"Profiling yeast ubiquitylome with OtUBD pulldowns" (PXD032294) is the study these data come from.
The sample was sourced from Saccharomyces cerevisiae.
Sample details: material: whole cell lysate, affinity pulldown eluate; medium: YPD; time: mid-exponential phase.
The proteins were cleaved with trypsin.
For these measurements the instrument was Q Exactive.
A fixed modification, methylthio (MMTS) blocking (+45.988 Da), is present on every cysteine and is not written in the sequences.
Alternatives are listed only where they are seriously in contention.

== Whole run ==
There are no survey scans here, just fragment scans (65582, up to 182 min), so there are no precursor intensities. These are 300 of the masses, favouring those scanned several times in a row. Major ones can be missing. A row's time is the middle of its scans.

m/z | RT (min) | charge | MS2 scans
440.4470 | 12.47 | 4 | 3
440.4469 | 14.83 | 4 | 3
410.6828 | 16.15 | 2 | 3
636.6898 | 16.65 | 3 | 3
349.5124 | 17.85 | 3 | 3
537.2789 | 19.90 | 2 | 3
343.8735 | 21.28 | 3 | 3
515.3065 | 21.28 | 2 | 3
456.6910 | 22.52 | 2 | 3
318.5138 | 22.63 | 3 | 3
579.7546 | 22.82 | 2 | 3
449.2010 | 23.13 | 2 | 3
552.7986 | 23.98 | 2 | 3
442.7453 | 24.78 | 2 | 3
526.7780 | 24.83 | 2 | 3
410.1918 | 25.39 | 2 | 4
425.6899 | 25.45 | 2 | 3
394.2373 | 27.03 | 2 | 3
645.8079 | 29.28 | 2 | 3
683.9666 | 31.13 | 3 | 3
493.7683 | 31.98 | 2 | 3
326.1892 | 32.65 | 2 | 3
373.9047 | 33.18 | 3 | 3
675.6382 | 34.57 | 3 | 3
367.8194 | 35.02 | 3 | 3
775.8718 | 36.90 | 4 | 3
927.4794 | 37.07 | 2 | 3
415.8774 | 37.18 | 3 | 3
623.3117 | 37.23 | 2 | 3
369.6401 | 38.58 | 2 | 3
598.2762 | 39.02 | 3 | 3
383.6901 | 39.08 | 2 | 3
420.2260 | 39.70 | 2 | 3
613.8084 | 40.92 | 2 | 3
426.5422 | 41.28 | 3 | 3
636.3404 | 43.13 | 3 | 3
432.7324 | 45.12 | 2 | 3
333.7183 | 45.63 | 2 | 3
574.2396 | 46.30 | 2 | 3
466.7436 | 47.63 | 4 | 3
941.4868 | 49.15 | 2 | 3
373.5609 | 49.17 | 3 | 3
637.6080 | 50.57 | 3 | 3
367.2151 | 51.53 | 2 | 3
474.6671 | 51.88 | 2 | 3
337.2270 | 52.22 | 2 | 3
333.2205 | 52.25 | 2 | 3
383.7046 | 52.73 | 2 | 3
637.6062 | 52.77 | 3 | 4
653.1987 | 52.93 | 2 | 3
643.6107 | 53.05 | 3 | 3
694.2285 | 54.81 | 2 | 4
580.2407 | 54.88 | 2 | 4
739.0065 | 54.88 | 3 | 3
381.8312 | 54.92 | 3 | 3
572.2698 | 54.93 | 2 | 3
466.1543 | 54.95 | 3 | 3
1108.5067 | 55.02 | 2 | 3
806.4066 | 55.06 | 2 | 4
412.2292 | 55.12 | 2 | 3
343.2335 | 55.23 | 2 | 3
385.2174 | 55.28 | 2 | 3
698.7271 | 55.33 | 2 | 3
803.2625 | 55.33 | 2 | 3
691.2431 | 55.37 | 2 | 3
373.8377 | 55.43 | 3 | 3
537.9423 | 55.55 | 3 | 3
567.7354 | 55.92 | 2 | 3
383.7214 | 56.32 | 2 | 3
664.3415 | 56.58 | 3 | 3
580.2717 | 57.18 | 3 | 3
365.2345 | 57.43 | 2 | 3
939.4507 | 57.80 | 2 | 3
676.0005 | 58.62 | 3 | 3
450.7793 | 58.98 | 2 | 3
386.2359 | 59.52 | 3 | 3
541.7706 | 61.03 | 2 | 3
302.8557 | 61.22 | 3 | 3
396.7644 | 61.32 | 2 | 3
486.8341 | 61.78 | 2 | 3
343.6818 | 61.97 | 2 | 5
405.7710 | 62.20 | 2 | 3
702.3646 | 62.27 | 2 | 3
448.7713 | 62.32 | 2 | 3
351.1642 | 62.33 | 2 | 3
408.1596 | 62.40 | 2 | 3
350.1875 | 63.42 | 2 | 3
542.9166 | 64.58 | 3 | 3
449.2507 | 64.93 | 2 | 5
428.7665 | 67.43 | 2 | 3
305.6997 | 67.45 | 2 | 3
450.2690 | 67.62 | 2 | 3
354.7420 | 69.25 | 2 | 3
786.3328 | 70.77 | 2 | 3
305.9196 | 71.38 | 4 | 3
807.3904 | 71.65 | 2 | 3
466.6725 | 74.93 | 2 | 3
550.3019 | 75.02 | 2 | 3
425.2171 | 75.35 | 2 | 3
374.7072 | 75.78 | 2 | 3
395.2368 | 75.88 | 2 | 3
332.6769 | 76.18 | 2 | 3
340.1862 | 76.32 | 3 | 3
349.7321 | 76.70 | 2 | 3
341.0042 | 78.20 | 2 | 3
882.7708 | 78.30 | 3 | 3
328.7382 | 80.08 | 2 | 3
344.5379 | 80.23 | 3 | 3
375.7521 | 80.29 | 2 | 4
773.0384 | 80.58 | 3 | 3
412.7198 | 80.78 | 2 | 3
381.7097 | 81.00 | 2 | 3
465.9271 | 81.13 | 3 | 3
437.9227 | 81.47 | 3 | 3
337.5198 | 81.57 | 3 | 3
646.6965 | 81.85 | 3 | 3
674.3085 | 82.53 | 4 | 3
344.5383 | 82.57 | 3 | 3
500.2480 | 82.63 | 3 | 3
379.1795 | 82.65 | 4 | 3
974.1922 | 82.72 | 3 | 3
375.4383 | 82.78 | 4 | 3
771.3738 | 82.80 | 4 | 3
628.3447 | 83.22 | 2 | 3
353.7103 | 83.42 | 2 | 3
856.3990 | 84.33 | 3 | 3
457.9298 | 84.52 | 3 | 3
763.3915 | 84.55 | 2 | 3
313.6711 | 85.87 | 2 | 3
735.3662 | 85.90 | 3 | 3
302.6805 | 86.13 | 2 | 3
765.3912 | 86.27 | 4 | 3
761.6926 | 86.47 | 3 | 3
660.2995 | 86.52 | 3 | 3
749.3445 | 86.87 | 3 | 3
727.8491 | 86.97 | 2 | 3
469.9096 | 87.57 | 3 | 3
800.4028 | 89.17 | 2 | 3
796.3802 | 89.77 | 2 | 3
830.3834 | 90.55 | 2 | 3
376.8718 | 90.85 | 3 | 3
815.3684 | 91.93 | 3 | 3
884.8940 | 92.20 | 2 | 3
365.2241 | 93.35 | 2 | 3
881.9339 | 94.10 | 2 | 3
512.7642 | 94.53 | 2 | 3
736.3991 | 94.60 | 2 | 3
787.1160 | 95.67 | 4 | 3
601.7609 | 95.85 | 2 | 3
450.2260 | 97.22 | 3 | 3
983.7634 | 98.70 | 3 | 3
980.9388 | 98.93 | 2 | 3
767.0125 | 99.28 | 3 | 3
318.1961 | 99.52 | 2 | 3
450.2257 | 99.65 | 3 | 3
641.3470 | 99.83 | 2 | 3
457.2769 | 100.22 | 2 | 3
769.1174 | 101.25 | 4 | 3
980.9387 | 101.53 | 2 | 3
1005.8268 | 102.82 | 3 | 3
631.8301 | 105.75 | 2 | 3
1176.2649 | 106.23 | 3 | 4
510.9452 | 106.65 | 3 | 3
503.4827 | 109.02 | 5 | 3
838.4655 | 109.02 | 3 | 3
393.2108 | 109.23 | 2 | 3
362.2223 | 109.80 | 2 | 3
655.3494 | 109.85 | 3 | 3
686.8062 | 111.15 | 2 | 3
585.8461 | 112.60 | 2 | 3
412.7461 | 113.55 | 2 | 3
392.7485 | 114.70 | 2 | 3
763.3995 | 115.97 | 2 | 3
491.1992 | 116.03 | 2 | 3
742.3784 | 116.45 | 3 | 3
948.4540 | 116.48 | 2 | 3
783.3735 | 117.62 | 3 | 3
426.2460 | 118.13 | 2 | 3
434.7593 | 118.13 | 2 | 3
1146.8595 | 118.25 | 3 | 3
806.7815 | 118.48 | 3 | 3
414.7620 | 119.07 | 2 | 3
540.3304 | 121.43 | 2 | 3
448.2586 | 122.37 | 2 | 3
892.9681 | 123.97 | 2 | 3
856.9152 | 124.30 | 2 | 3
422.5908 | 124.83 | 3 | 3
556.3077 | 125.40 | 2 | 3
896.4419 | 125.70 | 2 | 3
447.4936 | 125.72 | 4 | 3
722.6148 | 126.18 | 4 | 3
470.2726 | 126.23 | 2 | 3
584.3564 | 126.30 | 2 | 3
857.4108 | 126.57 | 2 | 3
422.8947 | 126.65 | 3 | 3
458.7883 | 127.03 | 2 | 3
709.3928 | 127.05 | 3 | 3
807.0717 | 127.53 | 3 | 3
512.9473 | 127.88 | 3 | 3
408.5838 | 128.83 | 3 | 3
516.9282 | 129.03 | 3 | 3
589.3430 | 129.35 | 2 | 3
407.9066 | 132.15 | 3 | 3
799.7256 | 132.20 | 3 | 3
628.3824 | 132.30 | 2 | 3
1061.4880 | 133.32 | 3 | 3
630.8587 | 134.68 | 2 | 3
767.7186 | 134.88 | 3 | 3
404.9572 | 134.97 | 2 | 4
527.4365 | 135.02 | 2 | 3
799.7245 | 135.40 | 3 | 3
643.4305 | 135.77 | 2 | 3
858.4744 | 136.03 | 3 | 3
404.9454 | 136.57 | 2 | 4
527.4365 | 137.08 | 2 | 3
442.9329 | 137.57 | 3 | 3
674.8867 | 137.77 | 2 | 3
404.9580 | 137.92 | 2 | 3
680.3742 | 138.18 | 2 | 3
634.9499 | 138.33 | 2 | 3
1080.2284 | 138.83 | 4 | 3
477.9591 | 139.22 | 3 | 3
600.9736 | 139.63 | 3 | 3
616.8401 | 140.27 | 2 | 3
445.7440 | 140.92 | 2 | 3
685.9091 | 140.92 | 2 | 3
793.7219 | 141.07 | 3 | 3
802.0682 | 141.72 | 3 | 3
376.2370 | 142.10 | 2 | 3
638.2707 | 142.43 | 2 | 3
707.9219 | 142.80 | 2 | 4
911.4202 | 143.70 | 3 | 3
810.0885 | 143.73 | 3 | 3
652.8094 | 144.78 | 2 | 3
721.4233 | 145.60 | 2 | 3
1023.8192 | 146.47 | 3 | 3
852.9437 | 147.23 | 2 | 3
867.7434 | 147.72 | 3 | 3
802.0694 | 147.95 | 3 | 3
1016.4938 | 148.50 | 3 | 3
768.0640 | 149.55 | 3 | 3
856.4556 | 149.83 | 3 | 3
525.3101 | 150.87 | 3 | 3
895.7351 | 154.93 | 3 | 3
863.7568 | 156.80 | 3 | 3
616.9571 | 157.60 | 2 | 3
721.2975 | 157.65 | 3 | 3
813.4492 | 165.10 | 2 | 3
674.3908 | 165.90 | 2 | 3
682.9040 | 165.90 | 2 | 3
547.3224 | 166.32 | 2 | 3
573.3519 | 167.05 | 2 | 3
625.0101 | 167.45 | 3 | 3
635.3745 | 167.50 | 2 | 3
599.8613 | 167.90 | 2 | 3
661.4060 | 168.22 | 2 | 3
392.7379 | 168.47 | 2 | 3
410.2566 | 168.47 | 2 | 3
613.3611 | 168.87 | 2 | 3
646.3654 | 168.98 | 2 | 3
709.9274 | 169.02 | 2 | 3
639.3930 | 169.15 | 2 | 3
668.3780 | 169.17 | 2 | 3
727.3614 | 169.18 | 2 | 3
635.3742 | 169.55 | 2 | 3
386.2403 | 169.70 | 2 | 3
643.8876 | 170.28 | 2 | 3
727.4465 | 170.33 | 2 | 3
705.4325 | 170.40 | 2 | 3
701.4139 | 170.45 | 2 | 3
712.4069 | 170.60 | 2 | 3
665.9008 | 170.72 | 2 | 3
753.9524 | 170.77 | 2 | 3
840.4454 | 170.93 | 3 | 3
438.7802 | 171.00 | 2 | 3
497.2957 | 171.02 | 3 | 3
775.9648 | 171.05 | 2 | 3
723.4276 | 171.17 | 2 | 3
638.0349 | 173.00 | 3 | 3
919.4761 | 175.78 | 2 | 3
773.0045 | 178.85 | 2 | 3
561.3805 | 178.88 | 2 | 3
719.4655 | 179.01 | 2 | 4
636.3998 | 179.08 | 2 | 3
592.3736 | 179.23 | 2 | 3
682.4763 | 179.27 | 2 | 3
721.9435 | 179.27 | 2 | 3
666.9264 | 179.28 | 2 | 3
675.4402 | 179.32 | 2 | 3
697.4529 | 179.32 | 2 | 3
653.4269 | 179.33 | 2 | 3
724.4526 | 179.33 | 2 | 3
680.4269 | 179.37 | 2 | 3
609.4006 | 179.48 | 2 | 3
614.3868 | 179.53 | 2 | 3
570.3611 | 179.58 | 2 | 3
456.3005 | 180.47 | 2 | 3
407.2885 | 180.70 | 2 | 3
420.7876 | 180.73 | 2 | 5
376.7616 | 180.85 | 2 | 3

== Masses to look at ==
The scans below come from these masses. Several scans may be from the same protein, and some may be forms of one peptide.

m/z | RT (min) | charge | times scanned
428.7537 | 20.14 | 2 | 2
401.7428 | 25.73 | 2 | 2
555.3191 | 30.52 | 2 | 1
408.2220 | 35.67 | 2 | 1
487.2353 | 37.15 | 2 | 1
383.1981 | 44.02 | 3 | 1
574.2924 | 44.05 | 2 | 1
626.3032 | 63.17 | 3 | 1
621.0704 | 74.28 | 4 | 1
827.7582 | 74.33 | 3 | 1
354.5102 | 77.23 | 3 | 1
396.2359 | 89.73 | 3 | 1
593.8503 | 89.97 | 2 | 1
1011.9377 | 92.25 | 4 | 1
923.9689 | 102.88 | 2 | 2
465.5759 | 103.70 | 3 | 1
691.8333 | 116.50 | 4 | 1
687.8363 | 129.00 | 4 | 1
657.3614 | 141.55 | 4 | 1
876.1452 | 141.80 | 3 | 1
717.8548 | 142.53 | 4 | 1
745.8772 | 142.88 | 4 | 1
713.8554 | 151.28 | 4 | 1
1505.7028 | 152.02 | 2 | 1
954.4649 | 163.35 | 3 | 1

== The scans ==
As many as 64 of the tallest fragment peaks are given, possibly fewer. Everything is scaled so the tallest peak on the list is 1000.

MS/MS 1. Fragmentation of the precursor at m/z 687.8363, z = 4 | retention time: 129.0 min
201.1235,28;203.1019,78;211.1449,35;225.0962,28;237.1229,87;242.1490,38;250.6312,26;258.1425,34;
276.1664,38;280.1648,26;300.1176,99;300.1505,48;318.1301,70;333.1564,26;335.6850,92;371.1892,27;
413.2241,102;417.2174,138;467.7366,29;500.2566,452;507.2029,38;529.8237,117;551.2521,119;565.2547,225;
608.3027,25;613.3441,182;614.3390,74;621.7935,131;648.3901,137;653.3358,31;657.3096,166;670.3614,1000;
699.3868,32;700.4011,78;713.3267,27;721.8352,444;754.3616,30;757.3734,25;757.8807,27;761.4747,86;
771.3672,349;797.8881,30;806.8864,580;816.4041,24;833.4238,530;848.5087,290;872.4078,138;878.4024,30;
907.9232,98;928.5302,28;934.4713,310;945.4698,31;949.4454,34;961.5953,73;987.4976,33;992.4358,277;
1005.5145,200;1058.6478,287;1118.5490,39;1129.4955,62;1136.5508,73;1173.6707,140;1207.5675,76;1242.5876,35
Candidate sequences: {"GVDRESYANHLAEVAMATYGLSHTR": 0.99}
From: Pleiotropic ABC efflux transporter of multiple drugs (PDR5, P33302)
Assigned peaks:
internal-LS 201.1235
internal-SH 225.0962
y4++ 250.6312
internal-GLS 258.1425
y2+ 276.1664
y6++ 335.6850
internal-AEVA 371.1892
y3+ 413.2241
y7++ 417.2174
y8++ 467.7366
y4+ 500.2566
b10++ 565.2547
y5+ 613.3441
b11++ 621.7935
y6-NH3+ 653.3358
b12++ 657.3096
y6+ 670.3614
b13-NH3++ 713.3267
b13++ 721.8352
b14++ 771.3672
b15-H2O++ 797.8881
b15++ 806.8864
y7-NH3+ 816.4041
y7+ 833.4238
b16++ 872.4078
b8+ 878.4024
b17++ 907.9232
y8+ 934.4713
b18-H2O++ 949.4454
y9-H2O+ 987.4976
b9+ 992.4358
y9+ 1005.5145
y10-H2O+ 1118.5490
b10+ 1129.4955
y10+ 1136.5508
b11+ 1242.5876

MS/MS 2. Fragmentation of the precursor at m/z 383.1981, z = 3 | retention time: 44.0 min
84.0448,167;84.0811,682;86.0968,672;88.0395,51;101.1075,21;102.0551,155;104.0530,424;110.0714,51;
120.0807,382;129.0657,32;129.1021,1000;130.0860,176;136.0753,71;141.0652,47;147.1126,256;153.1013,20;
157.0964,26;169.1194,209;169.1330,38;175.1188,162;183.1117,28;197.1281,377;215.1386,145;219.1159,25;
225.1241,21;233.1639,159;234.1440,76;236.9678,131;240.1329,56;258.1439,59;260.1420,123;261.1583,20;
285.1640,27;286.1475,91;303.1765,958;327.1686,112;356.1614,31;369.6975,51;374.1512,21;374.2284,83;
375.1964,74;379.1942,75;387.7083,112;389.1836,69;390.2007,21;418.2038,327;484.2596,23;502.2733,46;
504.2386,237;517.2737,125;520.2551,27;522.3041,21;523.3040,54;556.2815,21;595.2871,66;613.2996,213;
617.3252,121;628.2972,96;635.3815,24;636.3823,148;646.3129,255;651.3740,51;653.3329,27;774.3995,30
Candidate sequences: {"ELMKEVDQR": 0.99}
From: Pleiotropic ABC efflux transporter of multiple drugs (PDR5, P33302)
Assigned peaks:
Imm-E-H2O 84.0448
Imm-K-NH3 84.0811
Imm-L/I 86.0968
Imm-D 88.0395
Imm-K 101.1075
a1+ 102.0551
Imm-M 104.0530
y1+ 175.1188
a2+ 215.1386
b2-H2O+ 225.1241
internal-KE-H2O 240.1329
internal-KE 258.1439
internal-MK 260.1420
y2-H2O+ 285.1640
y2-NH3+ 286.1475
y2+ 303.1765
b3-H2O+ 356.1614
y6-NH3++ 379.1942
y6++ 387.7083
internal-MKE 389.1836
y3+ 418.2038
b4-H2O+ 484.2596
b4+ 502.2733
y4+ 517.2737
b5-H2O+ 613.2996
y5-H2O+ 628.2972
y5+ 646.3129
y6+ 774.3995

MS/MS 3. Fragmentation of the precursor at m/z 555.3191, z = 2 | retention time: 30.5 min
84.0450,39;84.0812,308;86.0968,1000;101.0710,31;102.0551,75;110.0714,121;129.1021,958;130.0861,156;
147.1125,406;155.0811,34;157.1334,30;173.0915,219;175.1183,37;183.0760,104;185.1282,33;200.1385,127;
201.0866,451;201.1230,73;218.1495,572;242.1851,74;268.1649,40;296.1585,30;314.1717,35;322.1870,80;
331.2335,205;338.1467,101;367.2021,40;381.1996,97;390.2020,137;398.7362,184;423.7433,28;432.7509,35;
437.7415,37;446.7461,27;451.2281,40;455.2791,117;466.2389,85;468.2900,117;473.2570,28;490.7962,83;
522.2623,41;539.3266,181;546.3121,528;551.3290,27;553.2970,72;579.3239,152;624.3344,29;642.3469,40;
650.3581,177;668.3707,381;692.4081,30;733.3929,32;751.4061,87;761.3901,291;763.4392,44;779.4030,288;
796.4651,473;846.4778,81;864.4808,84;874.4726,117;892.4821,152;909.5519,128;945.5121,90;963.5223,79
Candidate sequences: {"EAIKEAHIAK": 0.99}
From: Pleiotropic ABC efflux transporter of multiple drugs (PDR5, P33302)
Assigned peaks:
Imm-E-H2O 84.0450
Imm-K-NH3 84.0812
Imm-L/I 86.0968
a1+ 102.0551
Imm-H 110.0714
y1-H2O+ 129.1021
y1-NH3+ 130.0861
y1+ 147.1125
internal-AI-CO 157.1334
a2+ 173.0915
b2-H2O+ 183.0760
internal-AI 185.1282
y2-H2O+ 200.1385
b2+ 201.0866
y2-NH3+ 201.1230
y2+ 218.1495
internal-IK 242.1851
b3-H2O+ 296.1585
b3+ 314.1717
internal-AHI 322.1870
y3+ 331.2335
internal-EAH 338.1467
b7-H2O++ 381.1996
b7++ 390.2020
y7++ 398.7362
b8-H2O++ 437.7415
b8++ 446.7461
internal-EAHI 451.2281
y8++ 455.2791
internal-KEAH 466.2389
y4+ 468.2900
b9-H2O++ 473.2570
y9++ 490.7962
y5+ 539.3266
parent-H2O++ 546.3121
b5-H2O+ 553.2970
b6-H2O+ 624.3344
b6+ 642.3469
y6-H2O+ 650.3581
y6+ 668.3707
a7+ 751.4061
b7-H2O+ 761.3901
b7+ 779.4030
y7+ 796.4651
b8-H2O+ 874.4726
b8+ 892.4821
y8+ 909.5519
b9-H2O+ 945.5121
b9+ 963.5223

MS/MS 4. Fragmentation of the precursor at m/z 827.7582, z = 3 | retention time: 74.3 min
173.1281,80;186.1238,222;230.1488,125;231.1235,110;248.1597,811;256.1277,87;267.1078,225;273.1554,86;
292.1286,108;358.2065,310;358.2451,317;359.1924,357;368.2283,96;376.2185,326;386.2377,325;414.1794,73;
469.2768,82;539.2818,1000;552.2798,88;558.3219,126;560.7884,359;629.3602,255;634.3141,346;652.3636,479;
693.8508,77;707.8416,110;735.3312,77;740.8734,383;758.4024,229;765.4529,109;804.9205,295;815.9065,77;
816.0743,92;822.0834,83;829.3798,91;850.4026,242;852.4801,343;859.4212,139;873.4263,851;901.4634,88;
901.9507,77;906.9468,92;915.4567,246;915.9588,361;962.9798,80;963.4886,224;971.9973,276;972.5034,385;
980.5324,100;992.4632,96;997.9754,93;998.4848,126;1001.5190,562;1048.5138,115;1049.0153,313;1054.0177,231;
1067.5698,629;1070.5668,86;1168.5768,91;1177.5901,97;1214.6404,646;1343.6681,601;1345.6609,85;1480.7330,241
Candidate sequences: {"KGSITAAEDKHEFSQSIIYQTK": 0.99}
From: Pleiotropic ABC efflux transporter of multiple drugs (PDR5, P33302)
Assigned peaks:
b2+ 186.1238
y2-H2O+ 230.1488
y2+ 248.1597
b3-NH3+ 256.1277
internal-HE 267.1078
b3+ 273.1554
internal-YQ 292.1286
y3-H2O+ 358.2065
a4+ 358.2451
y3-NH3+ 359.1924
b4-H2O+ 368.2283
y3+ 376.2185
b4+ 386.2377
internal-HEF 414.1794
b5-H2O+ 469.2768
y4+ 539.2818
b6+ 558.3219
b11-H2O++ 560.7884
b7+ 629.3602
b12++ 634.3141
y5+ 652.3636
b13++ 707.8416
y12++ 740.8734
b8+ 758.4024
y6+ 765.4529
y13++ 804.9205
parent-NH3+++ 822.0834
b16-NH3++ 850.4026
y7+ 852.4801
b9+ 873.4263
b17-NH3++ 906.9468
b17++ 915.4567
b17++ isotope 915.9588
b18-H2O++ 962.9798
b18-NH3++ 963.4886
b18++ 971.9973
b18++ isotope 972.5034
y8+ 980.5324
b10+ 1001.5190
y18++ 1048.5138
y9+ 1067.5698
y21-NH3++ 1168.5768
y10+ 1214.6404
y11+ 1343.6681
y12+ 1480.7330

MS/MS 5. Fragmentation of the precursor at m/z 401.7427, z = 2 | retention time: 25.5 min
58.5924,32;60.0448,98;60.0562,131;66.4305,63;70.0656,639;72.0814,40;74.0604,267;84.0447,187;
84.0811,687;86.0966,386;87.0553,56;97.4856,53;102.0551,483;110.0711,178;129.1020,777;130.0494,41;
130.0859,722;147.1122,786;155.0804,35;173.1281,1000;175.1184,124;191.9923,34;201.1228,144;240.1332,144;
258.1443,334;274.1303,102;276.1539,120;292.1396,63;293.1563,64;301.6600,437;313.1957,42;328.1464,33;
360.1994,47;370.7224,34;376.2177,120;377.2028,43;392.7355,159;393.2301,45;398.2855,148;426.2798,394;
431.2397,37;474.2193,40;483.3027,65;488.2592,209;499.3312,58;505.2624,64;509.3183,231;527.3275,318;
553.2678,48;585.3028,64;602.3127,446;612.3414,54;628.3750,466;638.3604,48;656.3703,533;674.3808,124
Candidate sequences: {"RGVLTEK": 0.95}
From: Pleiotropic ABC efflux transporter of multiple drugs (PDR5, P33302)
Assigned peaks:
Imm-V 72.0814
Imm-T 74.0604
Imm-E-H2O 84.0447
Imm-K-NH3 84.0811
Imm-L/I 86.0966
Imm-E 102.0551
y1-H2O+ 129.1020
y1-NH3+ 130.0859
y1+ 147.1122
y2-H2O+ 258.1443
y2+ 276.1539
b3+ 313.1957
y3+ 377.2028
parent-H2O++ 392.7355
parent-NH3++ 393.2301
a4+ 398.2855
b4+ 426.2798
a5+ 499.3312
b5-H2O+ 509.3183
b5+ 527.3275
a6+ 628.3750
b6-H2O+ 638.3604
b6+ 656.3703

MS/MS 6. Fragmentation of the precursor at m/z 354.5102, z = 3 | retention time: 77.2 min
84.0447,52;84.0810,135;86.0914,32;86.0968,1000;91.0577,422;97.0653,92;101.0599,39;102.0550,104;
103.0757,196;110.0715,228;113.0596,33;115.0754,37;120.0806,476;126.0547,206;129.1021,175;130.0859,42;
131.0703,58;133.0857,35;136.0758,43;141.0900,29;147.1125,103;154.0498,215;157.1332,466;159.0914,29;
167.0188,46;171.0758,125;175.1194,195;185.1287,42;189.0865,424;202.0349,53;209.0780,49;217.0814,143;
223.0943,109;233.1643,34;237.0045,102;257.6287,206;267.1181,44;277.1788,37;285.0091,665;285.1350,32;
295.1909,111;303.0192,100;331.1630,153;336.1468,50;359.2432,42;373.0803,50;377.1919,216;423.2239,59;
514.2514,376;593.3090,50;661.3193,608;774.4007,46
Candidate sequences: {"SEAIFHW(+15.99)R": 0.75}
From: Pleiotropic ABC efflux transporter of multiple drugs (PDR5, P33302) (or a close relative), if the peptide is right
Assigned peaks:
Imm-E-H2O 84.0447
Imm-L/I 86.0968
Imm-E 102.0550
Imm-H 110.0715
Imm-F 120.0806
internal-AI-CO 157.1332
Imm-W 159.0914
y1+ 175.1194
internal-AI 185.1287
a2+ 189.0865
b2+ 217.0814
y3++ 257.6287
internal-FH 285.1350
y4++ 331.1630
y2+ 377.1919
y6++ 423.2239
y3+ 514.2514
y4+ 661.3193
y5+ 774.4007

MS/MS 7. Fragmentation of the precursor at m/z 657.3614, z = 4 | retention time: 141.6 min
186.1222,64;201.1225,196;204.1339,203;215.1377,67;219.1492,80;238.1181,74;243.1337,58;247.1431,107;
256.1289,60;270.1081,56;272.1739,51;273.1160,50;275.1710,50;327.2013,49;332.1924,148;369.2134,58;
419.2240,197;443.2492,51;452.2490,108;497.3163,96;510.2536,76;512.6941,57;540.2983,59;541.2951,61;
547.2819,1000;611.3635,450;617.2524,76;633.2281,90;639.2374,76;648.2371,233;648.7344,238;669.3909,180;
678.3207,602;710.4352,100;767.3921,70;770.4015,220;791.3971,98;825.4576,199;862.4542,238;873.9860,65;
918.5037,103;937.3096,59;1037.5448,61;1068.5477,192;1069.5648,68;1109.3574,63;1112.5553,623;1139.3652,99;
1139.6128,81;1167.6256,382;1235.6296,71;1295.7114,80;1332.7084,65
Candidate sequences: {"RILNNVDGWVKPGTLTALMGASGAGK": 0.99}
From: Pleiotropic ABC efflux transporter of multiple drugs (PDR5, P33302) (or a close relative)
Assigned peaks:
y2-H2O+ 186.1222
y2+ 204.1339
internal-TL 215.1377
internal-PGT-H2O 238.1181
internal-PGT 256.1289
y3+ 275.1710
y4+ 332.1924
internal-PGTL 369.2134
y5+ 419.2240
b4+ 497.3163
internal-PGTLTA 541.2951
y7+ 547.2819
b5+ 611.3635
y8+ 678.3207
b6+ 710.4352
y9+ 791.3971
b7+ 825.4576
y10+ 862.4542
b16-H2O++ 873.9860
b17++ 918.5037
b9+ 1068.5477
b22-NH3++ 1139.6128
b10+ 1167.6256
b11+ 1295.7114

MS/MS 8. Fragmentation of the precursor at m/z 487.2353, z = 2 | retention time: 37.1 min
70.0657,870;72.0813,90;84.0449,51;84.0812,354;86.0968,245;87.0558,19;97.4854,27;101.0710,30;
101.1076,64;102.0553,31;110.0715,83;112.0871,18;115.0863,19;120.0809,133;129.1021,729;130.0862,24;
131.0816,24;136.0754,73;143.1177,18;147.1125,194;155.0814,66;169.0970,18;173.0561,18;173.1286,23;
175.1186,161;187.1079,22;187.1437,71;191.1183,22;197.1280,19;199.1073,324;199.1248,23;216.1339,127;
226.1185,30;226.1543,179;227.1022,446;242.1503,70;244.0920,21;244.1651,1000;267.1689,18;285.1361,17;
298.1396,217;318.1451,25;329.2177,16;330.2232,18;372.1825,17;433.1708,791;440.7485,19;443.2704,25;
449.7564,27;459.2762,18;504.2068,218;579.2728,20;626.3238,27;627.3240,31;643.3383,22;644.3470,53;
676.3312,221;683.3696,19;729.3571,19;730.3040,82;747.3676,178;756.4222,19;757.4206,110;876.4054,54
Candidate sequences: {"PEAPGYDPK": 0.99}
From: Pleiotropic ABC efflux transporter of multiple drugs (PDR5, P33302)
Assigned peaks:
Imm-P 70.0657
Imm-E-H2O 84.0449
Imm-K-NH3 84.0812
Imm-K 101.1076
Imm-E 102.0553
y1-H2O+ 129.1021
y1-NH3+ 130.0862
Imm-Y 136.0754
y1+ 147.1125
internal-PG 155.0814
internal-AP 169.0970
a2+ 199.1073
internal-APG 226.1185
y2-H2O+ 226.1543
b2+ 227.1022
y2+ 244.1651
b3+ 298.1396
internal-PGY 318.1451
internal-PGYD 433.1708
y5+ 579.2728
y6+ 676.3312
y7-H2O+ 729.3571
b7+ 730.3040
y7+ 747.3676
y8+ 876.4054

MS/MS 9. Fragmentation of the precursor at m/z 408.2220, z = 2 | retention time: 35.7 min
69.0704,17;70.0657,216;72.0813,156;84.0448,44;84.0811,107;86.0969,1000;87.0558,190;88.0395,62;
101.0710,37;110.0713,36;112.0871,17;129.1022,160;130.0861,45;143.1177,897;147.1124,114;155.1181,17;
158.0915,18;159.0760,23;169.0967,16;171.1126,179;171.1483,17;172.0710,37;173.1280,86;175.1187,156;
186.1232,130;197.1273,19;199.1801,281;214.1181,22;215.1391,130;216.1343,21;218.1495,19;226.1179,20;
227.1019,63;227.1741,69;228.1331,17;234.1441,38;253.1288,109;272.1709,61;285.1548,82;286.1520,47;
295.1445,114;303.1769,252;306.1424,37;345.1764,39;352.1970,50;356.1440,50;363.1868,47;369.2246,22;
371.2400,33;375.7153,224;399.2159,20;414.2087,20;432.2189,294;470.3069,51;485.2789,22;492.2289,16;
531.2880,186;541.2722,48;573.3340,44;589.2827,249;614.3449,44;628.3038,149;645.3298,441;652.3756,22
Candidate sequences: {"GLNVEQR": 0.99}
From: Pleiotropic ABC efflux transporter of multiple drugs (PDR5, P33302) (or a close relative)
Assigned peaks:
Imm-V 72.0813
Imm-E-H2O 84.0448
Imm-L/I 86.0969
Imm-N 87.0558
Imm-Q 101.0710
Imm-R-NH3 112.0871
a2+ 143.1177
y1-NH3+ 158.0915
b2+ 171.1126
y1+ 175.1187
internal-NV-CO 186.1232
internal-NV 214.1181
internal-LN 228.1331
b3+ 285.1548
y2-NH3+ 286.1520
y2+ 303.1769
parent-H2O++ 399.2159
y3-H2O+ 414.2087
y3+ 432.2189
y4+ 531.2880
y5-NH3+ 628.3038
y5+ 645.3298

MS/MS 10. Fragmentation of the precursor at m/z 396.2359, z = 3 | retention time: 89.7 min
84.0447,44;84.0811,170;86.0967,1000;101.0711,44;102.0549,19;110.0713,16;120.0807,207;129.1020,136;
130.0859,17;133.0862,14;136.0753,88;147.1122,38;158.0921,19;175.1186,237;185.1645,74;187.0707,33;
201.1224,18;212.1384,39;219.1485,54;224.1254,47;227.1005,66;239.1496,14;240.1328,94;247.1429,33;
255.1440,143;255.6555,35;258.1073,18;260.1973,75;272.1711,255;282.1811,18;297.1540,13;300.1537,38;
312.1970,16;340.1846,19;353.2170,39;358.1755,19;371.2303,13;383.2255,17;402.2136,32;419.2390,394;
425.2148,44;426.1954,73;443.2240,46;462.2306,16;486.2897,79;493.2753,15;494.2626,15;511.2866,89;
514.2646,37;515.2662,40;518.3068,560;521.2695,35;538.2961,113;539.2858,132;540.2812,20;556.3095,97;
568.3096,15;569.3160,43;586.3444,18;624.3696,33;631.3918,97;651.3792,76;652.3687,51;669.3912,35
Candidate sequences: {"QKGEILVFPR": 0.99}
From: Pleiotropic ABC efflux transporter of multiple drugs (PDR5, P33302)
Assigned peaks:
Imm-E-H2O 84.0447
Imm-K-NH3 84.0811
Imm-L/I 86.0967
a1+ 101.0711
Imm-E 102.0549
b2-H2O++ 120.0807
y1-NH3+ 158.0921
y1+ 175.1186
internal-GE 187.0707
internal-VF-CO 219.1485
b2-H2O+ 239.1496
b2-NH3+ 240.1328
internal-VF 247.1429
y2-NH3+ 255.1440
y2+ 272.1711
b3-NH3+ 297.1540
internal-GEI 300.1537
y3-NH3+ 402.2136
y3+ 419.2390
b4-H2O+ 425.2148
b4-NH3+ 426.1954
b4+ 443.2240
y4+ 518.3068
b5-H2O+ 538.2961
b5-NH3+ 539.2858
b5+ 556.3095
y5+ 631.3918
b6-H2O+ 651.3792
b6-NH3+ 652.3687
b6+ 669.3912

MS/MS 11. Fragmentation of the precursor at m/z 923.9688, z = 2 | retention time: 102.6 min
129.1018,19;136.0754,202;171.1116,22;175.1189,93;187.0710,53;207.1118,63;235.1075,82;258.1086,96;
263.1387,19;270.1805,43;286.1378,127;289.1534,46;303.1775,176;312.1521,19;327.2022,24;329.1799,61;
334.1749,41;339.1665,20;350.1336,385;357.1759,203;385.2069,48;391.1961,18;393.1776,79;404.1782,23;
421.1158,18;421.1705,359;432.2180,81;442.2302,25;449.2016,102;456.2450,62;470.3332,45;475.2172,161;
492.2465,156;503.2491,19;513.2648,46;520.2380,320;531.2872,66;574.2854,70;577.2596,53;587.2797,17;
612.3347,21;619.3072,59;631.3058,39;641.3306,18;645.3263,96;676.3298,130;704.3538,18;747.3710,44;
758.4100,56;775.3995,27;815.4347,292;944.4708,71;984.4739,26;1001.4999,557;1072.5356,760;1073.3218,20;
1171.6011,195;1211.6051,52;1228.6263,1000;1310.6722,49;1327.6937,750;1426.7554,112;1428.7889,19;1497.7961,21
Against scan 9, the neutral mass is about 1031.49 Da heavier. Recurring here: scan 9's y1+, y2+, y3+, y4+ and y5+.
Candidate sequences: {"YADAVVGVAGEGLNVEQR": 0.99}
From: Pleiotropic ABC efflux transporter of multiple drugs (PDR5, P33302)
Assigned peaks:
Imm-Y 136.0754
internal-AV 171.1116
y1+ 175.1189
internal-AD 187.0710
a2+ 207.1118
b2+ 235.1075
internal-EQ 258.1086
internal-AVV 270.1805
internal-DAV 286.1378
y2+ 303.1775
internal-LNV 327.2022
internal-VEQ-H2O 339.1665
b3+ 350.1336
internal-VEQ 357.1759
internal-DAVV 385.2069
a4+ 393.1776
b4+ 421.1705
y3+ 432.2180
internal-LNVE 456.2450
y9-H2O++ 492.2465
b5+ 520.2380
y4+ 531.2872
b6+ 619.3072
y5+ 645.3263
b7+ 676.3298
y6+ 758.4100
b8+ 775.3995
y7+ 815.4347
y8+ 944.4708
y9-NH3+ 984.4739
y9+ 1001.4999
y10+ 1072.5356
y11+ 1171.6011
y12-NH3+ 1211.6051
y12+ 1228.6263
y13-NH3+ 1310.6722
y13+ 1327.6937
y14+ 1426.7554
y15+ 1497.7961

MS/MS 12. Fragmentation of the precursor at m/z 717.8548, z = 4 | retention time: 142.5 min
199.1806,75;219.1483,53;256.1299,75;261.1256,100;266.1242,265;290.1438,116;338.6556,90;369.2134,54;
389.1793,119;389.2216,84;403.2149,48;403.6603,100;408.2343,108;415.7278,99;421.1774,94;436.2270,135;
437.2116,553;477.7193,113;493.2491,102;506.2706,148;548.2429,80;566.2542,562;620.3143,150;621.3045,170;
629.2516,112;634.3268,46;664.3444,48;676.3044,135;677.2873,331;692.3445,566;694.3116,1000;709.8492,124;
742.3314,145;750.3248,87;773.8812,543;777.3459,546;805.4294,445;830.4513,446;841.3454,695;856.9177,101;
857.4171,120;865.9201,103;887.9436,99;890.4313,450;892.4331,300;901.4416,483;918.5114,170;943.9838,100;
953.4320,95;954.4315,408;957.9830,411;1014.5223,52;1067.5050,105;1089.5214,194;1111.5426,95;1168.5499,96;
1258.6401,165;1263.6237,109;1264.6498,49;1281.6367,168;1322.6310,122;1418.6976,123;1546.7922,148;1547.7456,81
Candidate sequences: {"LANHGQAILCTIHQPSAILM(+15.99)QEFDR": 0.99}
From: Pleiotropic ABC efflux transporter of multiple drugs (PDR5, P33302)
Assigned peaks:
internal-PSA 256.1299
internal-LM(+15.99) 261.1256
internal-HQ 266.1242
y2+ 290.1438
y5-H2O++ 338.6556
internal-PSAI 369.2134
y6-CH4SO++ 389.1793
b8++ 403.2149
a4+ 408.2343
y6++ 421.1774
b4+ 436.2270
y3+ 437.2116
y7++ 477.7193
b5+ 493.2491
y4-H2O+ 548.2429
y4+ 566.2542
b6+ 621.3045
a7+ 664.3444
y5-H2O+ 676.3044
y5-NH3+ 677.2873
b7+ 692.3445
y5+ 694.3116
b13++ 709.8492
b14++ 773.8812
y6-CH4SO+ 777.3459
b8+ 805.4294
y6+ 841.3454
b16-H2O++ 856.9177
y22+++ 857.4171
b16++ 865.9201
y7-CH4SO+ 890.4313
b17-H2O++ 892.4331
b17++ 901.4416
b9+ 918.5114
y7+ 954.4315
b18++ 957.9830
b19++ 1014.5223
b10+ 1067.5050
b11+ 1168.5499
y11-CH4SO+ 1258.6401
b12-H2O+ 1263.6237
b12+ 1281.6367
y11+ 1322.6310
b13+ 1418.6976

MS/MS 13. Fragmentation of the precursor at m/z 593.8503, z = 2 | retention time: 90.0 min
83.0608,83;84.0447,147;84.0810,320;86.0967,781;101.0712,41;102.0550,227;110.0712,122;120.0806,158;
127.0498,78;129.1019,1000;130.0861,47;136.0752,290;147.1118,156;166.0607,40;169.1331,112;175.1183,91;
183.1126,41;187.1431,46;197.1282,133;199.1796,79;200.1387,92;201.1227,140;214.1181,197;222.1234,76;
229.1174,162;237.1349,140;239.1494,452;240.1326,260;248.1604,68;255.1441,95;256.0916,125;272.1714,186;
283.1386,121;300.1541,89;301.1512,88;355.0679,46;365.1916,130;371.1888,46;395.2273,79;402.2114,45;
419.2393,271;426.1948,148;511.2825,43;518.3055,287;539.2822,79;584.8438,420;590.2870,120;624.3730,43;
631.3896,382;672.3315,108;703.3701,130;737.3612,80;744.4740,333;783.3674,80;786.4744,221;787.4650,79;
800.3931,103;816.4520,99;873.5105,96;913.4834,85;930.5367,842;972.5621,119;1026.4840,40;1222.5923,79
The same neutral mass as scan 10, in a different charge state and at about the same time. The peaks in common include scan 10's y1+, y2+, y3+, y4+ and y5+.
Candidate sequences: {"QKGEILVFPR": 0.99}
From: Pleiotropic ABC efflux transporter of multiple drugs (PDR5, P33302)
Assigned peaks:
Imm-E-H2O 84.0447
Imm-K-NH3 84.0810
Imm-L/I 86.0967
a1+ 101.0712
Imm-E 102.0550
Imm-F 120.0806
y1+ 175.1183
b2-H2O+ 239.1494
b2-NH3+ 240.1326
y2-NH3+ 255.1441
y2+ 272.1714
y3-NH3+ 402.2114
y3+ 419.2393
b4-NH3+ 426.1948
y4+ 518.3055
b5-NH3+ 539.2822
parent-H2O++ 584.8438
y5+ 631.3896
y6+ 744.4740
y7+ 873.5105
y8+ 930.5367
Another precursor seems to contribute: LDAALLQEASR (2+, m/z 593.83): b2+ 229.1174, b3+ 300.1541, b4+ 371.1888, y5+ 590.2870, y6+ 703.3701, y7+ 816.4520

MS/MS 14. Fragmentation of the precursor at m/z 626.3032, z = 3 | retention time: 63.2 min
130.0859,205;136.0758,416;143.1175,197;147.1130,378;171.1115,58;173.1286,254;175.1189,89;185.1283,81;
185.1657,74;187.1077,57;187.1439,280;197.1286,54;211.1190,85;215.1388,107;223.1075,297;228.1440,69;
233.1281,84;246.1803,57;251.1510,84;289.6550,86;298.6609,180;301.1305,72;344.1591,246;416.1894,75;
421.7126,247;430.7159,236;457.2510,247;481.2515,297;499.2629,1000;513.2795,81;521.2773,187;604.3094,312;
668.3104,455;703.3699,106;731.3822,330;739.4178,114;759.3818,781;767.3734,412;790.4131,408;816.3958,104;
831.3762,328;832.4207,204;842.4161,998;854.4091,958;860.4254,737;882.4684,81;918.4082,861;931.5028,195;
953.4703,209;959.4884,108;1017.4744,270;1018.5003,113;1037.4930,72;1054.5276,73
Candidate sequences: {"ARPSSPYTVSYM(+15.99)M(+15.99)QVK": 0.99}
From: Pleiotropic ABC efflux transporter of multiple drugs (PDR5, P33302)
Assigned peaks:
y1-NH3+ 130.0859
Imm-Y 136.0758
y1+ 147.1130
internal-VS 187.1077
b2-NH3+ 211.1190
b2+ 228.1440
y2+ 246.1803
b6-H2O++ 289.6550
b6++ 298.6609
y6++ 416.1894
b8-H2O++ 421.7126
b8++ 430.7159
b5-H2O+ 481.2515
b5+ 499.2629
y4+ 521.2773
y5-CH4SO+ 604.3094
y5+ 668.3104
a7+ 731.3822
b7+ 759.3818
y6-CH4SO+ 767.3734
y6+ 831.3762
b8-H2O+ 842.4161
y7-CH4SO+ 854.4091
b8+ 860.4254
y7+ 918.4082
a9+ 931.5028
y8-CH4SO+ 953.4703
b9+ 959.4884
y8+ 1017.4744
y9-CH4SO+ 1054.5276

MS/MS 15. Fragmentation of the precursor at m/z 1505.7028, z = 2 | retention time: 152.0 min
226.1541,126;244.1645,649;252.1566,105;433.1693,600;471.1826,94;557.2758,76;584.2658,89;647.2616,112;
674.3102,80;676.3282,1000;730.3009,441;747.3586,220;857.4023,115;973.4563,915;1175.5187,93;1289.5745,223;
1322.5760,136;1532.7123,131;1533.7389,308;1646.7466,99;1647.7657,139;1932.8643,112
Relative to scan 8, the neutral mass is about 2036.93 Da heavier. Shared peaks include that scan's y2+, y6+ and y7+.
Candidate sequences: {"SDAQSIFSSGVEGVNPIFSDPEAPGYDPK": 0.90}
From: Pleiotropic ABC efflux transporter of multiple drugs (PDR5, P33302)
Assigned peaks:
y2-H2O+ 226.1541
y2+ 244.1645
internal-PGYD 433.1693
b5-H2O+ 471.1826
b6-H2O+ 584.2658
y6+ 676.3282
y7+ 747.3586
y9+ 973.4563
y11+ 1175.5187
y12+ 1322.5760
y14+ 1532.7123
y15+ 1646.7466

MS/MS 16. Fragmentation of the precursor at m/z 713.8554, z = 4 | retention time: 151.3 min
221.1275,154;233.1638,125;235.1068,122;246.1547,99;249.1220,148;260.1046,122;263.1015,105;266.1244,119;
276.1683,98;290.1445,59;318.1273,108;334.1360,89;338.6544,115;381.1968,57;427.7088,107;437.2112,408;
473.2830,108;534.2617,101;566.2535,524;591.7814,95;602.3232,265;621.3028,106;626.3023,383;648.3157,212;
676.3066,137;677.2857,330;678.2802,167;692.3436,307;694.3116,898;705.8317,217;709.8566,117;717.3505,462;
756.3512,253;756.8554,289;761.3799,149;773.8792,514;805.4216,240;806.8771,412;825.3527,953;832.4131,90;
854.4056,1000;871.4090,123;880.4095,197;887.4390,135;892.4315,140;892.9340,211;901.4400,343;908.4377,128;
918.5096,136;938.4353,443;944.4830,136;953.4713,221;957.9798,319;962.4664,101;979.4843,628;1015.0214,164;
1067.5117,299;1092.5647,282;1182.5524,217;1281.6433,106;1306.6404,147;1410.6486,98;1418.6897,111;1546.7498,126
Compared with scan 12, this peptide measures about 16.00 Da lighter. Shared peaks include that scan's b13++, b14++, b17++, b18++, y2+, y3+, y4+ and y5+. Shifted by that mass: that scan's y6+ to 825.3527, y7+ to 938.4353, y11+ to 1306.6404.
Candidate sequences: {"LANHGQAILCTIHQPSAILMQEFDR": 0.99}
From: Pleiotropic ABC efflux transporter of multiple drugs (PDR5, P33302)
Assigned peaks:
internal-FD-CO 235.1068
internal-MQ 260.1046
internal-FD 263.1015
internal-HQ 266.1244
y2+ 290.1445
y5-H2O++ 338.6544
y3+ 437.2112
b10++ 534.2617
y4+ 566.2535
b6+ 621.3028
y5-H2O+ 676.3066
y5-NH3+ 677.2857
b7+ 692.3436
y5+ 694.3116
b13++ 709.8566
b14++ 773.8792
b8+ 805.4216
y6+ 825.3527
b17-H2O++ 892.4315
b17-NH3++ 892.9340
b17++ 901.4400
b9+ 918.5096
y7+ 938.4353
b18++ 957.9798
b10+ 1067.5117
b12+ 1281.6433
y11+ 1306.6404
b13+ 1418.6897
b14+ 1546.7498

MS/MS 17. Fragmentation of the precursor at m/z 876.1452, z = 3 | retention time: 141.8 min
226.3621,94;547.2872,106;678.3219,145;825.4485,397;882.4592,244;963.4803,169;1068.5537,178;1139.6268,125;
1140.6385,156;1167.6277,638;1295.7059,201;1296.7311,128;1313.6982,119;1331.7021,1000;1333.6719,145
The same neutral mass as scan 7, in a different charge state and at about the same time. The peaks in common include that scan's b7+, b9+, b10+, b11+, y7+ and y8+.
Candidate sequences: {"RILNNVDGWVKPGTLTALMGASGAGK": 0.90}
From: Pleiotropic ABC efflux transporter of multiple drugs (PDR5, P33302) (or a close relative)
Assigned peaks:
y7+ 547.2872
y8+ 678.3219
b7+ 825.4485
y11+ 963.4803
b9+ 1068.5537
b22-NH3++ 1139.6268
b10+ 1167.6277
b11+ 1295.7059
y15-H2O+ 1313.6982
y15+ 1331.7021

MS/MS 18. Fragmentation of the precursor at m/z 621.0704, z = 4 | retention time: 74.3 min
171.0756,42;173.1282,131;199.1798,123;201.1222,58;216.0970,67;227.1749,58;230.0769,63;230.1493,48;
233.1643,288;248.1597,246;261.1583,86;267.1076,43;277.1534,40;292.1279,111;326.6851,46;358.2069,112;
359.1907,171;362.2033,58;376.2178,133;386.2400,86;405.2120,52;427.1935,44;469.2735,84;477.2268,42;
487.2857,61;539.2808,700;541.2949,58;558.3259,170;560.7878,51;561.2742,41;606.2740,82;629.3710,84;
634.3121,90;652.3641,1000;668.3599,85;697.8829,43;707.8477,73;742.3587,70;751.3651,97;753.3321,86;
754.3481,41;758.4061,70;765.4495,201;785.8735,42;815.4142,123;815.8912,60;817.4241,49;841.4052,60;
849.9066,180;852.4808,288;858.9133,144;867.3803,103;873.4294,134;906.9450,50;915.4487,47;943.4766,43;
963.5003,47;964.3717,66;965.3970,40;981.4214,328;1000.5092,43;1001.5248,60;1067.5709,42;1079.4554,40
The same neutral mass as scan 4, in a different charge state and at about the same time. Recurring here: scan 4's b17++, y2+, y3+, y4+, y5+, y6+, y7+ and y9+.
Candidate sequences: {"KGSITAAEDKHEFSQSIIYQTK": 0.99}
From: Pleiotropic ABC efflux transporter of multiple drugs (PDR5, P33302)
Assigned peaks:
internal-SI-CO 173.1282
internal-II-CO 199.1798
internal-SI 201.1222
internal-SQ 216.0970
internal-II 227.1749
y2-H2O+ 230.1493
y2+ 248.1597
internal-HE 267.1076
internal-IY 277.1534
internal-YQ 292.1279
y5++ 326.6851
y3-H2O+ 358.2069
y3-NH3+ 359.1907
y3+ 376.2178
b4+ 386.2400
internal-IYQ 405.2120
b5-H2O+ 469.2735
b5+ 487.2857
y4+ 539.2808
b6-NH3+ 541.2949
b6+ 558.3259
b11-H2O++ 560.7878
b12++ 634.3121
y5+ 652.3641
b13++ 707.8477
b14-H2O++ 742.3587
b14++ 751.3651
b8+ 758.4061
y6+ 765.4495
b16-H2O++ 849.9066
y7+ 852.4808
b16++ 858.9133
b9+ 873.4294
b17-NH3++ 906.9450
b17++ 915.4487
b10+ 1001.5248
y9+ 1067.5709

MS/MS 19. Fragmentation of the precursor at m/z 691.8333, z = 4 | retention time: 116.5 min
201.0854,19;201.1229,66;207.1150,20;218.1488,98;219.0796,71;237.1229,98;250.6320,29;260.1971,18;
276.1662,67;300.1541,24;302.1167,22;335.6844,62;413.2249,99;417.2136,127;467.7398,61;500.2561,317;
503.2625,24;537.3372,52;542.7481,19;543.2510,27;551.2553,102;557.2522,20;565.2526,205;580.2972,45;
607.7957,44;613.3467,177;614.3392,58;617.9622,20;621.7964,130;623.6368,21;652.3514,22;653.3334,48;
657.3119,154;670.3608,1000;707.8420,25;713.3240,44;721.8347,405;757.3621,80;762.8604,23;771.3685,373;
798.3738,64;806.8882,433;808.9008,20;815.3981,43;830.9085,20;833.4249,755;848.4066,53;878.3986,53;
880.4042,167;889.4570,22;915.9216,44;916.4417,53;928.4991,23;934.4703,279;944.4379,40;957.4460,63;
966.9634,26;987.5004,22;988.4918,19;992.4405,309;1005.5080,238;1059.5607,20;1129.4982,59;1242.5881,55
Compared with scan 1, this peptide measures about 15.99 Da heavier. The peaks in common include scan 1's y4++, y6+, y6++, y7+, y7++, y8+, y8++ and y9+. Moved by the same mass, divided by the ion's charge: scan 1's b16++ to 880.4042, b17++ to 915.9216.
Candidate sequences: {"GVDRESYANHLAEVAM(+15.99)ATYGLSHTR": 0.99}
From: Pleiotropic ABC efflux transporter of multiple drugs (PDR5, P33302)
Assigned peaks:
internal-AE 201.0854
internal-LS 201.1229
y3++ 207.1150
internal-AM(+15.99) 219.0796
y4++ 250.6320
y2+ 276.1662
internal-AEV 300.1541
y6++ 335.6844
y3+ 413.2249
y7++ 417.2136
y8++ 467.7398
y4+ 500.2561
y9++ 503.2625
b10++ 565.2526
b11++ 621.7964
y6-H2O+ 652.3514
b12++ 657.3119
y6+ 670.3608
b13-NH3++ 713.3240
b13++ 721.8347
b14-NH3++ 762.8604
b14++ 771.3685
b15-NH3++ 798.3738
b15++ 806.8882
y7+ 833.4249
b8+ 878.3986
b16++ 880.4042
b17++ 915.9216
y8+ 934.4703
b18-H2O++ 957.4460
y9-H2O+ 987.5004
b9+ 992.4405
y9+ 1005.5080
b10+ 1129.4982
b11+ 1242.5881

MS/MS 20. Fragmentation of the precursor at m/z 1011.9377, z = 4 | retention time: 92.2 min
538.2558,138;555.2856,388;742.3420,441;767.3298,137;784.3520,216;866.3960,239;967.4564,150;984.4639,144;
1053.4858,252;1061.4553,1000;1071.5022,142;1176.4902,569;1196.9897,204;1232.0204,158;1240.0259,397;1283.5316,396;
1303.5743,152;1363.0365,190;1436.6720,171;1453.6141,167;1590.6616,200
Candidate sequences: {"LNNNVNDVTSYSSASSSTENAADLHNYN(+0.98)GFDEHTEAR": 0.90}
From: Pleiotropic ABC efflux transporter of multiple drugs (PDR5, P33302)
Assigned peaks:
b5-NH3+ 538.2558
b5+ 555.2856
y6+ 742.3420
b7-NH3+ 767.3298
b7+ 784.3520
b8-NH3+ 866.3960
b9-NH3+ 967.4564
b9+ 984.4639
b10-H2O+ 1053.4858
y9+ 1061.4553
b10+ 1071.5022
y10+ 1176.4902
y22++ 1240.0259
y23++ 1283.5316
b12-H2O+ 1303.5743
y12+ 1453.6141
y13+ 1590.6616

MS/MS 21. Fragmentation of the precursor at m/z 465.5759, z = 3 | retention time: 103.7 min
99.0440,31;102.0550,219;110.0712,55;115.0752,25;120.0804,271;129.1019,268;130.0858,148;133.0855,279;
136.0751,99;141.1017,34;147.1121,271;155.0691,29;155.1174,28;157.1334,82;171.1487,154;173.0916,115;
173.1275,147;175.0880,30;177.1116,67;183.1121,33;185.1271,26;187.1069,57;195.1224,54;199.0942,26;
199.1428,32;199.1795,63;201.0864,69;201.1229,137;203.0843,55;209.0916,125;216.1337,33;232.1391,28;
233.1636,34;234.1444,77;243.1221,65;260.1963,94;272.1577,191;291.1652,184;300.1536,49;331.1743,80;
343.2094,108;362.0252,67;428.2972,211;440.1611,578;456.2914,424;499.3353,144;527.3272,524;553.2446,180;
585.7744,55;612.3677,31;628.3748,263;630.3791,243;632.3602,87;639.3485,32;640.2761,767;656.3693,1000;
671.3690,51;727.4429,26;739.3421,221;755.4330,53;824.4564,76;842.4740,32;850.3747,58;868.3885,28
Candidate sequences: {"RVSIAEVSICGSK": 0.99}
From: Pleiotropic ABC efflux transporter of multiple drugs (PDR5, P33302) (or a close relative)
Assigned peaks:
Imm-E 102.0550
b2-NH3++ 120.0804
y1-H2O+ 129.1019
y1-NH3+ 130.0858
y1+ 147.1121
internal-IA-CO 157.1334
internal-AE-CO 173.0916
internal-SI-CO 173.1275
internal-SI-H2O 183.1121
internal-IA 185.1271
internal-VS 187.1069
internal-AE 201.0864
internal-SI 201.1229
y2-H2O+ 216.1337
y2+ 234.1444
internal-SIA 272.1577
y3+ 291.1652
internal-AEV 300.1536
b3+ 343.2094
a4+ 428.2972
y4+ 440.1611
b4+ 456.2914
a5+ 499.3353
b5+ 527.3272
y5+ 553.2446
a6+ 628.3748
b6-NH3+ 639.3485
y6+ 640.2761
b6+ 656.3693
a7+ 727.4429
y7+ 739.3421
b7+ 755.4330
b8-H2O+ 824.4564
b8+ 842.4740
y8-H2O+ 850.3747
y8+ 868.3885

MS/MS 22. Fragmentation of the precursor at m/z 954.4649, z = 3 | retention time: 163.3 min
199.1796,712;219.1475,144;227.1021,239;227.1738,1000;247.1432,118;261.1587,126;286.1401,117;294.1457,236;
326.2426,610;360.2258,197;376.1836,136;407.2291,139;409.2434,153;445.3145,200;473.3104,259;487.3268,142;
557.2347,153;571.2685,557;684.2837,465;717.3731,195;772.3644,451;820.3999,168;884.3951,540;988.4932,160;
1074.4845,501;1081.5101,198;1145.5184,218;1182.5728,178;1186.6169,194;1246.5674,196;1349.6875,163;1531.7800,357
Candidate sequences: {"LLVFLDEPTSGLDSQTAW(+3.99)SICQLM(+15.99)K": 0.40}
From: Pleiotropic ABC efflux transporter of multiple drugs (PDR5, P33302), if the peptide is right
Assigned peaks:
a2+ 199.1796
internal-VF-CO 219.1475
internal-EP 227.1021
b2+ 227.1738
internal-VF 247.1432
internal-FL 261.1587
internal-PTS 286.1401
y2+ 294.1457
b3+ 326.2426
internal-LVF 360.2258
internal-FLD 376.1836
y3+ 407.2291
a4+ 445.3145
b4+ 473.3104
internal-PTSGLD 571.2685
y5+ 684.2837
y7-CH4SO+ 820.3999
y7+ 884.3951
y8+ 1074.4845
y9-CH4SO+ 1081.5101
y9+ 1145.5184
y10+ 1246.5674

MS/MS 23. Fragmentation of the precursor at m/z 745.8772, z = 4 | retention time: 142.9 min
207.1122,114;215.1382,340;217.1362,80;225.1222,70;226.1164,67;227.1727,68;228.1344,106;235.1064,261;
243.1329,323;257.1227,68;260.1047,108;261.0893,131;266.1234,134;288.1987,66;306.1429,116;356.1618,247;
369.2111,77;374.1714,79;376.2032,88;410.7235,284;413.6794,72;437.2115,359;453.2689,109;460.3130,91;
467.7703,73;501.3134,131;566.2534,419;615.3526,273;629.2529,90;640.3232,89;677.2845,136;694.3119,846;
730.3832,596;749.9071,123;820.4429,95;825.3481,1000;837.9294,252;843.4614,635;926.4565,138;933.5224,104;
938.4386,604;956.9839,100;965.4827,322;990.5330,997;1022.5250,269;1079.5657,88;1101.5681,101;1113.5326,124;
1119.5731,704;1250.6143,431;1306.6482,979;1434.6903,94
Compared with scan 16, the neutral mass is about 128.09 Da heavier. The peaks in common include scan 16's y3+, y4+, y5+, y6+, y7+ and y11+. Shifted by that mass, divided by the ion's charge: scan 16's b7+ to 820.4429 (b8+ here), b8+ to 933.5224 (b9+ here), b14++ to 837.9294 (b15++ here), b17++ to 965.4827 (b18++ here).
Candidate sequences: {"KLANHGQAILCTIHQPSAILMQEFDR": 0.90}
From: Pleiotropic ABC efflux transporter of multiple drugs (PDR5, P33302)
Assigned peaks:
internal-TI 215.1382
internal-QP 226.1164
internal-IL 227.1727
internal-GQA 257.1227
internal-MQ 260.1047
internal-HQ 266.1234
internal-PSAI 369.2111
b8++ 410.7235
y3+ 437.2115
y4+ 566.2534
b12-NH3++ 640.3232
y5-NH3+ 677.2845
y5+ 694.3119
b8+ 820.4429
y6+ 825.3481
b15++ 837.9294
b9+ 933.5224
y7+ 938.4386
b18-NH3++ 956.9839
b18++ 965.4827
y11+ 1306.6482
y12+ 1434.6903

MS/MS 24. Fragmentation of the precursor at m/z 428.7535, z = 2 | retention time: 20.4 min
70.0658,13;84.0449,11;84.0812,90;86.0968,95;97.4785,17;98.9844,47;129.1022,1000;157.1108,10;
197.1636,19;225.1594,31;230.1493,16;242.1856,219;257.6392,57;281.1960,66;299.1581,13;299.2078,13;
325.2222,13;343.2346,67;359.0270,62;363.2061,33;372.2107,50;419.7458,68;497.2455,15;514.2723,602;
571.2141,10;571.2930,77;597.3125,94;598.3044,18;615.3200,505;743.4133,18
Candidate sequences: {"LKTPQNR": 0.95}
From: Pleiotropic ABC efflux transporter of multiple drugs (PDR5, P33302)
Assigned peaks:
Imm-P 70.0658
Imm-Q-NH3 84.0449
Imm-K-NH3 84.0812
Imm-L/I 86.0968
b2-NH3+ 225.1594
internal-KT 230.1493
b2+ 242.1856
y4++ 257.6392
y5-H2O++ 299.1581
b3-H2O+ 325.2222
b3+ 343.2346
y6-H2O++ 363.2061
y6++ 372.2107
parent-H2O++ 419.7458
y4-NH3+ 497.2455
y4+ 514.2723
y5-H2O+ 597.3125
y5+ 615.3200
y6+ 743.4133

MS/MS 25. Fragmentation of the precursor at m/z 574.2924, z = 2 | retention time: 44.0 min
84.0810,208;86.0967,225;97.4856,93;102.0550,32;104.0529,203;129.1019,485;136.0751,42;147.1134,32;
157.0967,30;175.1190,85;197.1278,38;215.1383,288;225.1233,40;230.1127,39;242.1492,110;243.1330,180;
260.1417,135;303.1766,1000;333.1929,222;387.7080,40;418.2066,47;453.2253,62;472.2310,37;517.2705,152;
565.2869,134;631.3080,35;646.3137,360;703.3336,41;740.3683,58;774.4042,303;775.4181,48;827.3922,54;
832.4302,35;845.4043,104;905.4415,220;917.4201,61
Same neutral mass as scan 2, at another charge and at about the same time. Recurring here: that scan's y1+, y2+, y3+, y4+, y5+, y6+ and y6++.
Candidate sequences: {"ELMKEVDQR": 0.99}
From: Pleiotropic ABC efflux transporter of multiple drugs (PDR5, P33302)
Assigned peaks:
Imm-K-NH3 84.0810
Imm-L/I 86.0967
a1+ 102.0550
Imm-M 104.0529
y1+ 175.1190
a2+ 215.1383
b2-H2O+ 225.1233
b2+ 243.1330
internal-MK 260.1417
y2+ 303.1766
y6++ 387.7080
y3+ 418.2066
y7++ 453.2253
y4+ 517.2705
parent-H2O++ 565.2869
b5+ 631.3080
y5+ 646.3137
y6+ 774.4042
b7-H2O+ 827.3922
b7+ 845.4043
y7+ 905.4415

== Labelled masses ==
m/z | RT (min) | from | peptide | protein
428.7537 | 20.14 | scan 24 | LKTPQNR | PDR5
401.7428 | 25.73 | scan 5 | RGVLTEK | PDR5
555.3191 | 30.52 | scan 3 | EAIKEAHIAK | PDR5
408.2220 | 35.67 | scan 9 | GLNVEQR | PDR5 (or a close relative)
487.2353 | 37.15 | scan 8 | PEAPGYDPK | PDR5
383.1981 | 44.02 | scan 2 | ELMKEVDQR | PDR5
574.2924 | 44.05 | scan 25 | ELMKEVDQR | PDR5
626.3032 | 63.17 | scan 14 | ARPSSPYTVSYM(+15.99)M(+15.99)QVK | PDR5
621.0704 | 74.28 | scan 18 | KGSITAAEDKHEFSQSIIYQTK | PDR5
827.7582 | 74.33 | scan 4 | KGSITAAEDKHEFSQSIIYQTK | PDR5
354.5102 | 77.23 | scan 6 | SEAIFHW(+15.99)R (uncertain) | PDR5 (or a close relative), if the peptide is right
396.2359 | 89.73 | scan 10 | QKGEILVFPR | PDR5
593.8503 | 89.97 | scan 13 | QKGEILVFPR | PDR5
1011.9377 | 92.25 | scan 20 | LNNNVNDVTSYSSASSSTENAADLHNYN(+0.98)GFDEHTEAR | PDR5
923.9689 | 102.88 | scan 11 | YADAVVGVAGEGLNVEQR | PDR5
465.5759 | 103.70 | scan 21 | RVSIAEVSICGSK | PDR5 (or a close relative)
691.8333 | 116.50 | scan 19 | GVDRESYANHLAEVAM(+15.99)ATYGLSHTR | PDR5
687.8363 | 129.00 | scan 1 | GVDRESYANHLAEVAMATYGLSHTR | PDR5
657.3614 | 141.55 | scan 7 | RILNNVDGWVKPGTLTALMGASGAGK | PDR5 (or a close relative)
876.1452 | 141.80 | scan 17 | RILNNVDGWVKPGTLTALMGASGAGK | PDR5 (or a close relative)
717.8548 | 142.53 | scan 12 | LANHGQAILCTIHQPSAILM(+15.99)QEFDR | PDR5
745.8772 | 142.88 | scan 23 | KLANHGQAILCTIHQPSAILMQEFDR | PDR5
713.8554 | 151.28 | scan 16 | LANHGQAILCTIHQPSAILMQEFDR | PDR5
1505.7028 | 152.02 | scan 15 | SDAQSIFSSGVEGVNPIFSDPEAPGYDPK | PDR5
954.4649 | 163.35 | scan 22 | LLVFLDEPTSGLDSQTAW(+3.99)SICQLM(+15.99)K (only a guess) | PDR5, if the peptide is right

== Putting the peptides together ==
- Scans 1, 2, 3, 4, 5, 7, 8, 9, 10, 11, 12, 13, 14, 15, 16, 17, 18, 19, 20, 21, 23, 24 and 25: 17 peptides of Pleiotropic ABC efflux transporter of multiple drugs (PDR5, P33302). These scans cover residues 6-42, 66-94, 264-270, 273-297, 316-328, 459-467, 477-486, 491-506, 801-810, 819-825, 886-911, 998-1015, 1055-1080 and 1168-1189 of its 1511 residues. 3 of the peptides could also come from a close relative. Scans 6 and 22 may belong here too.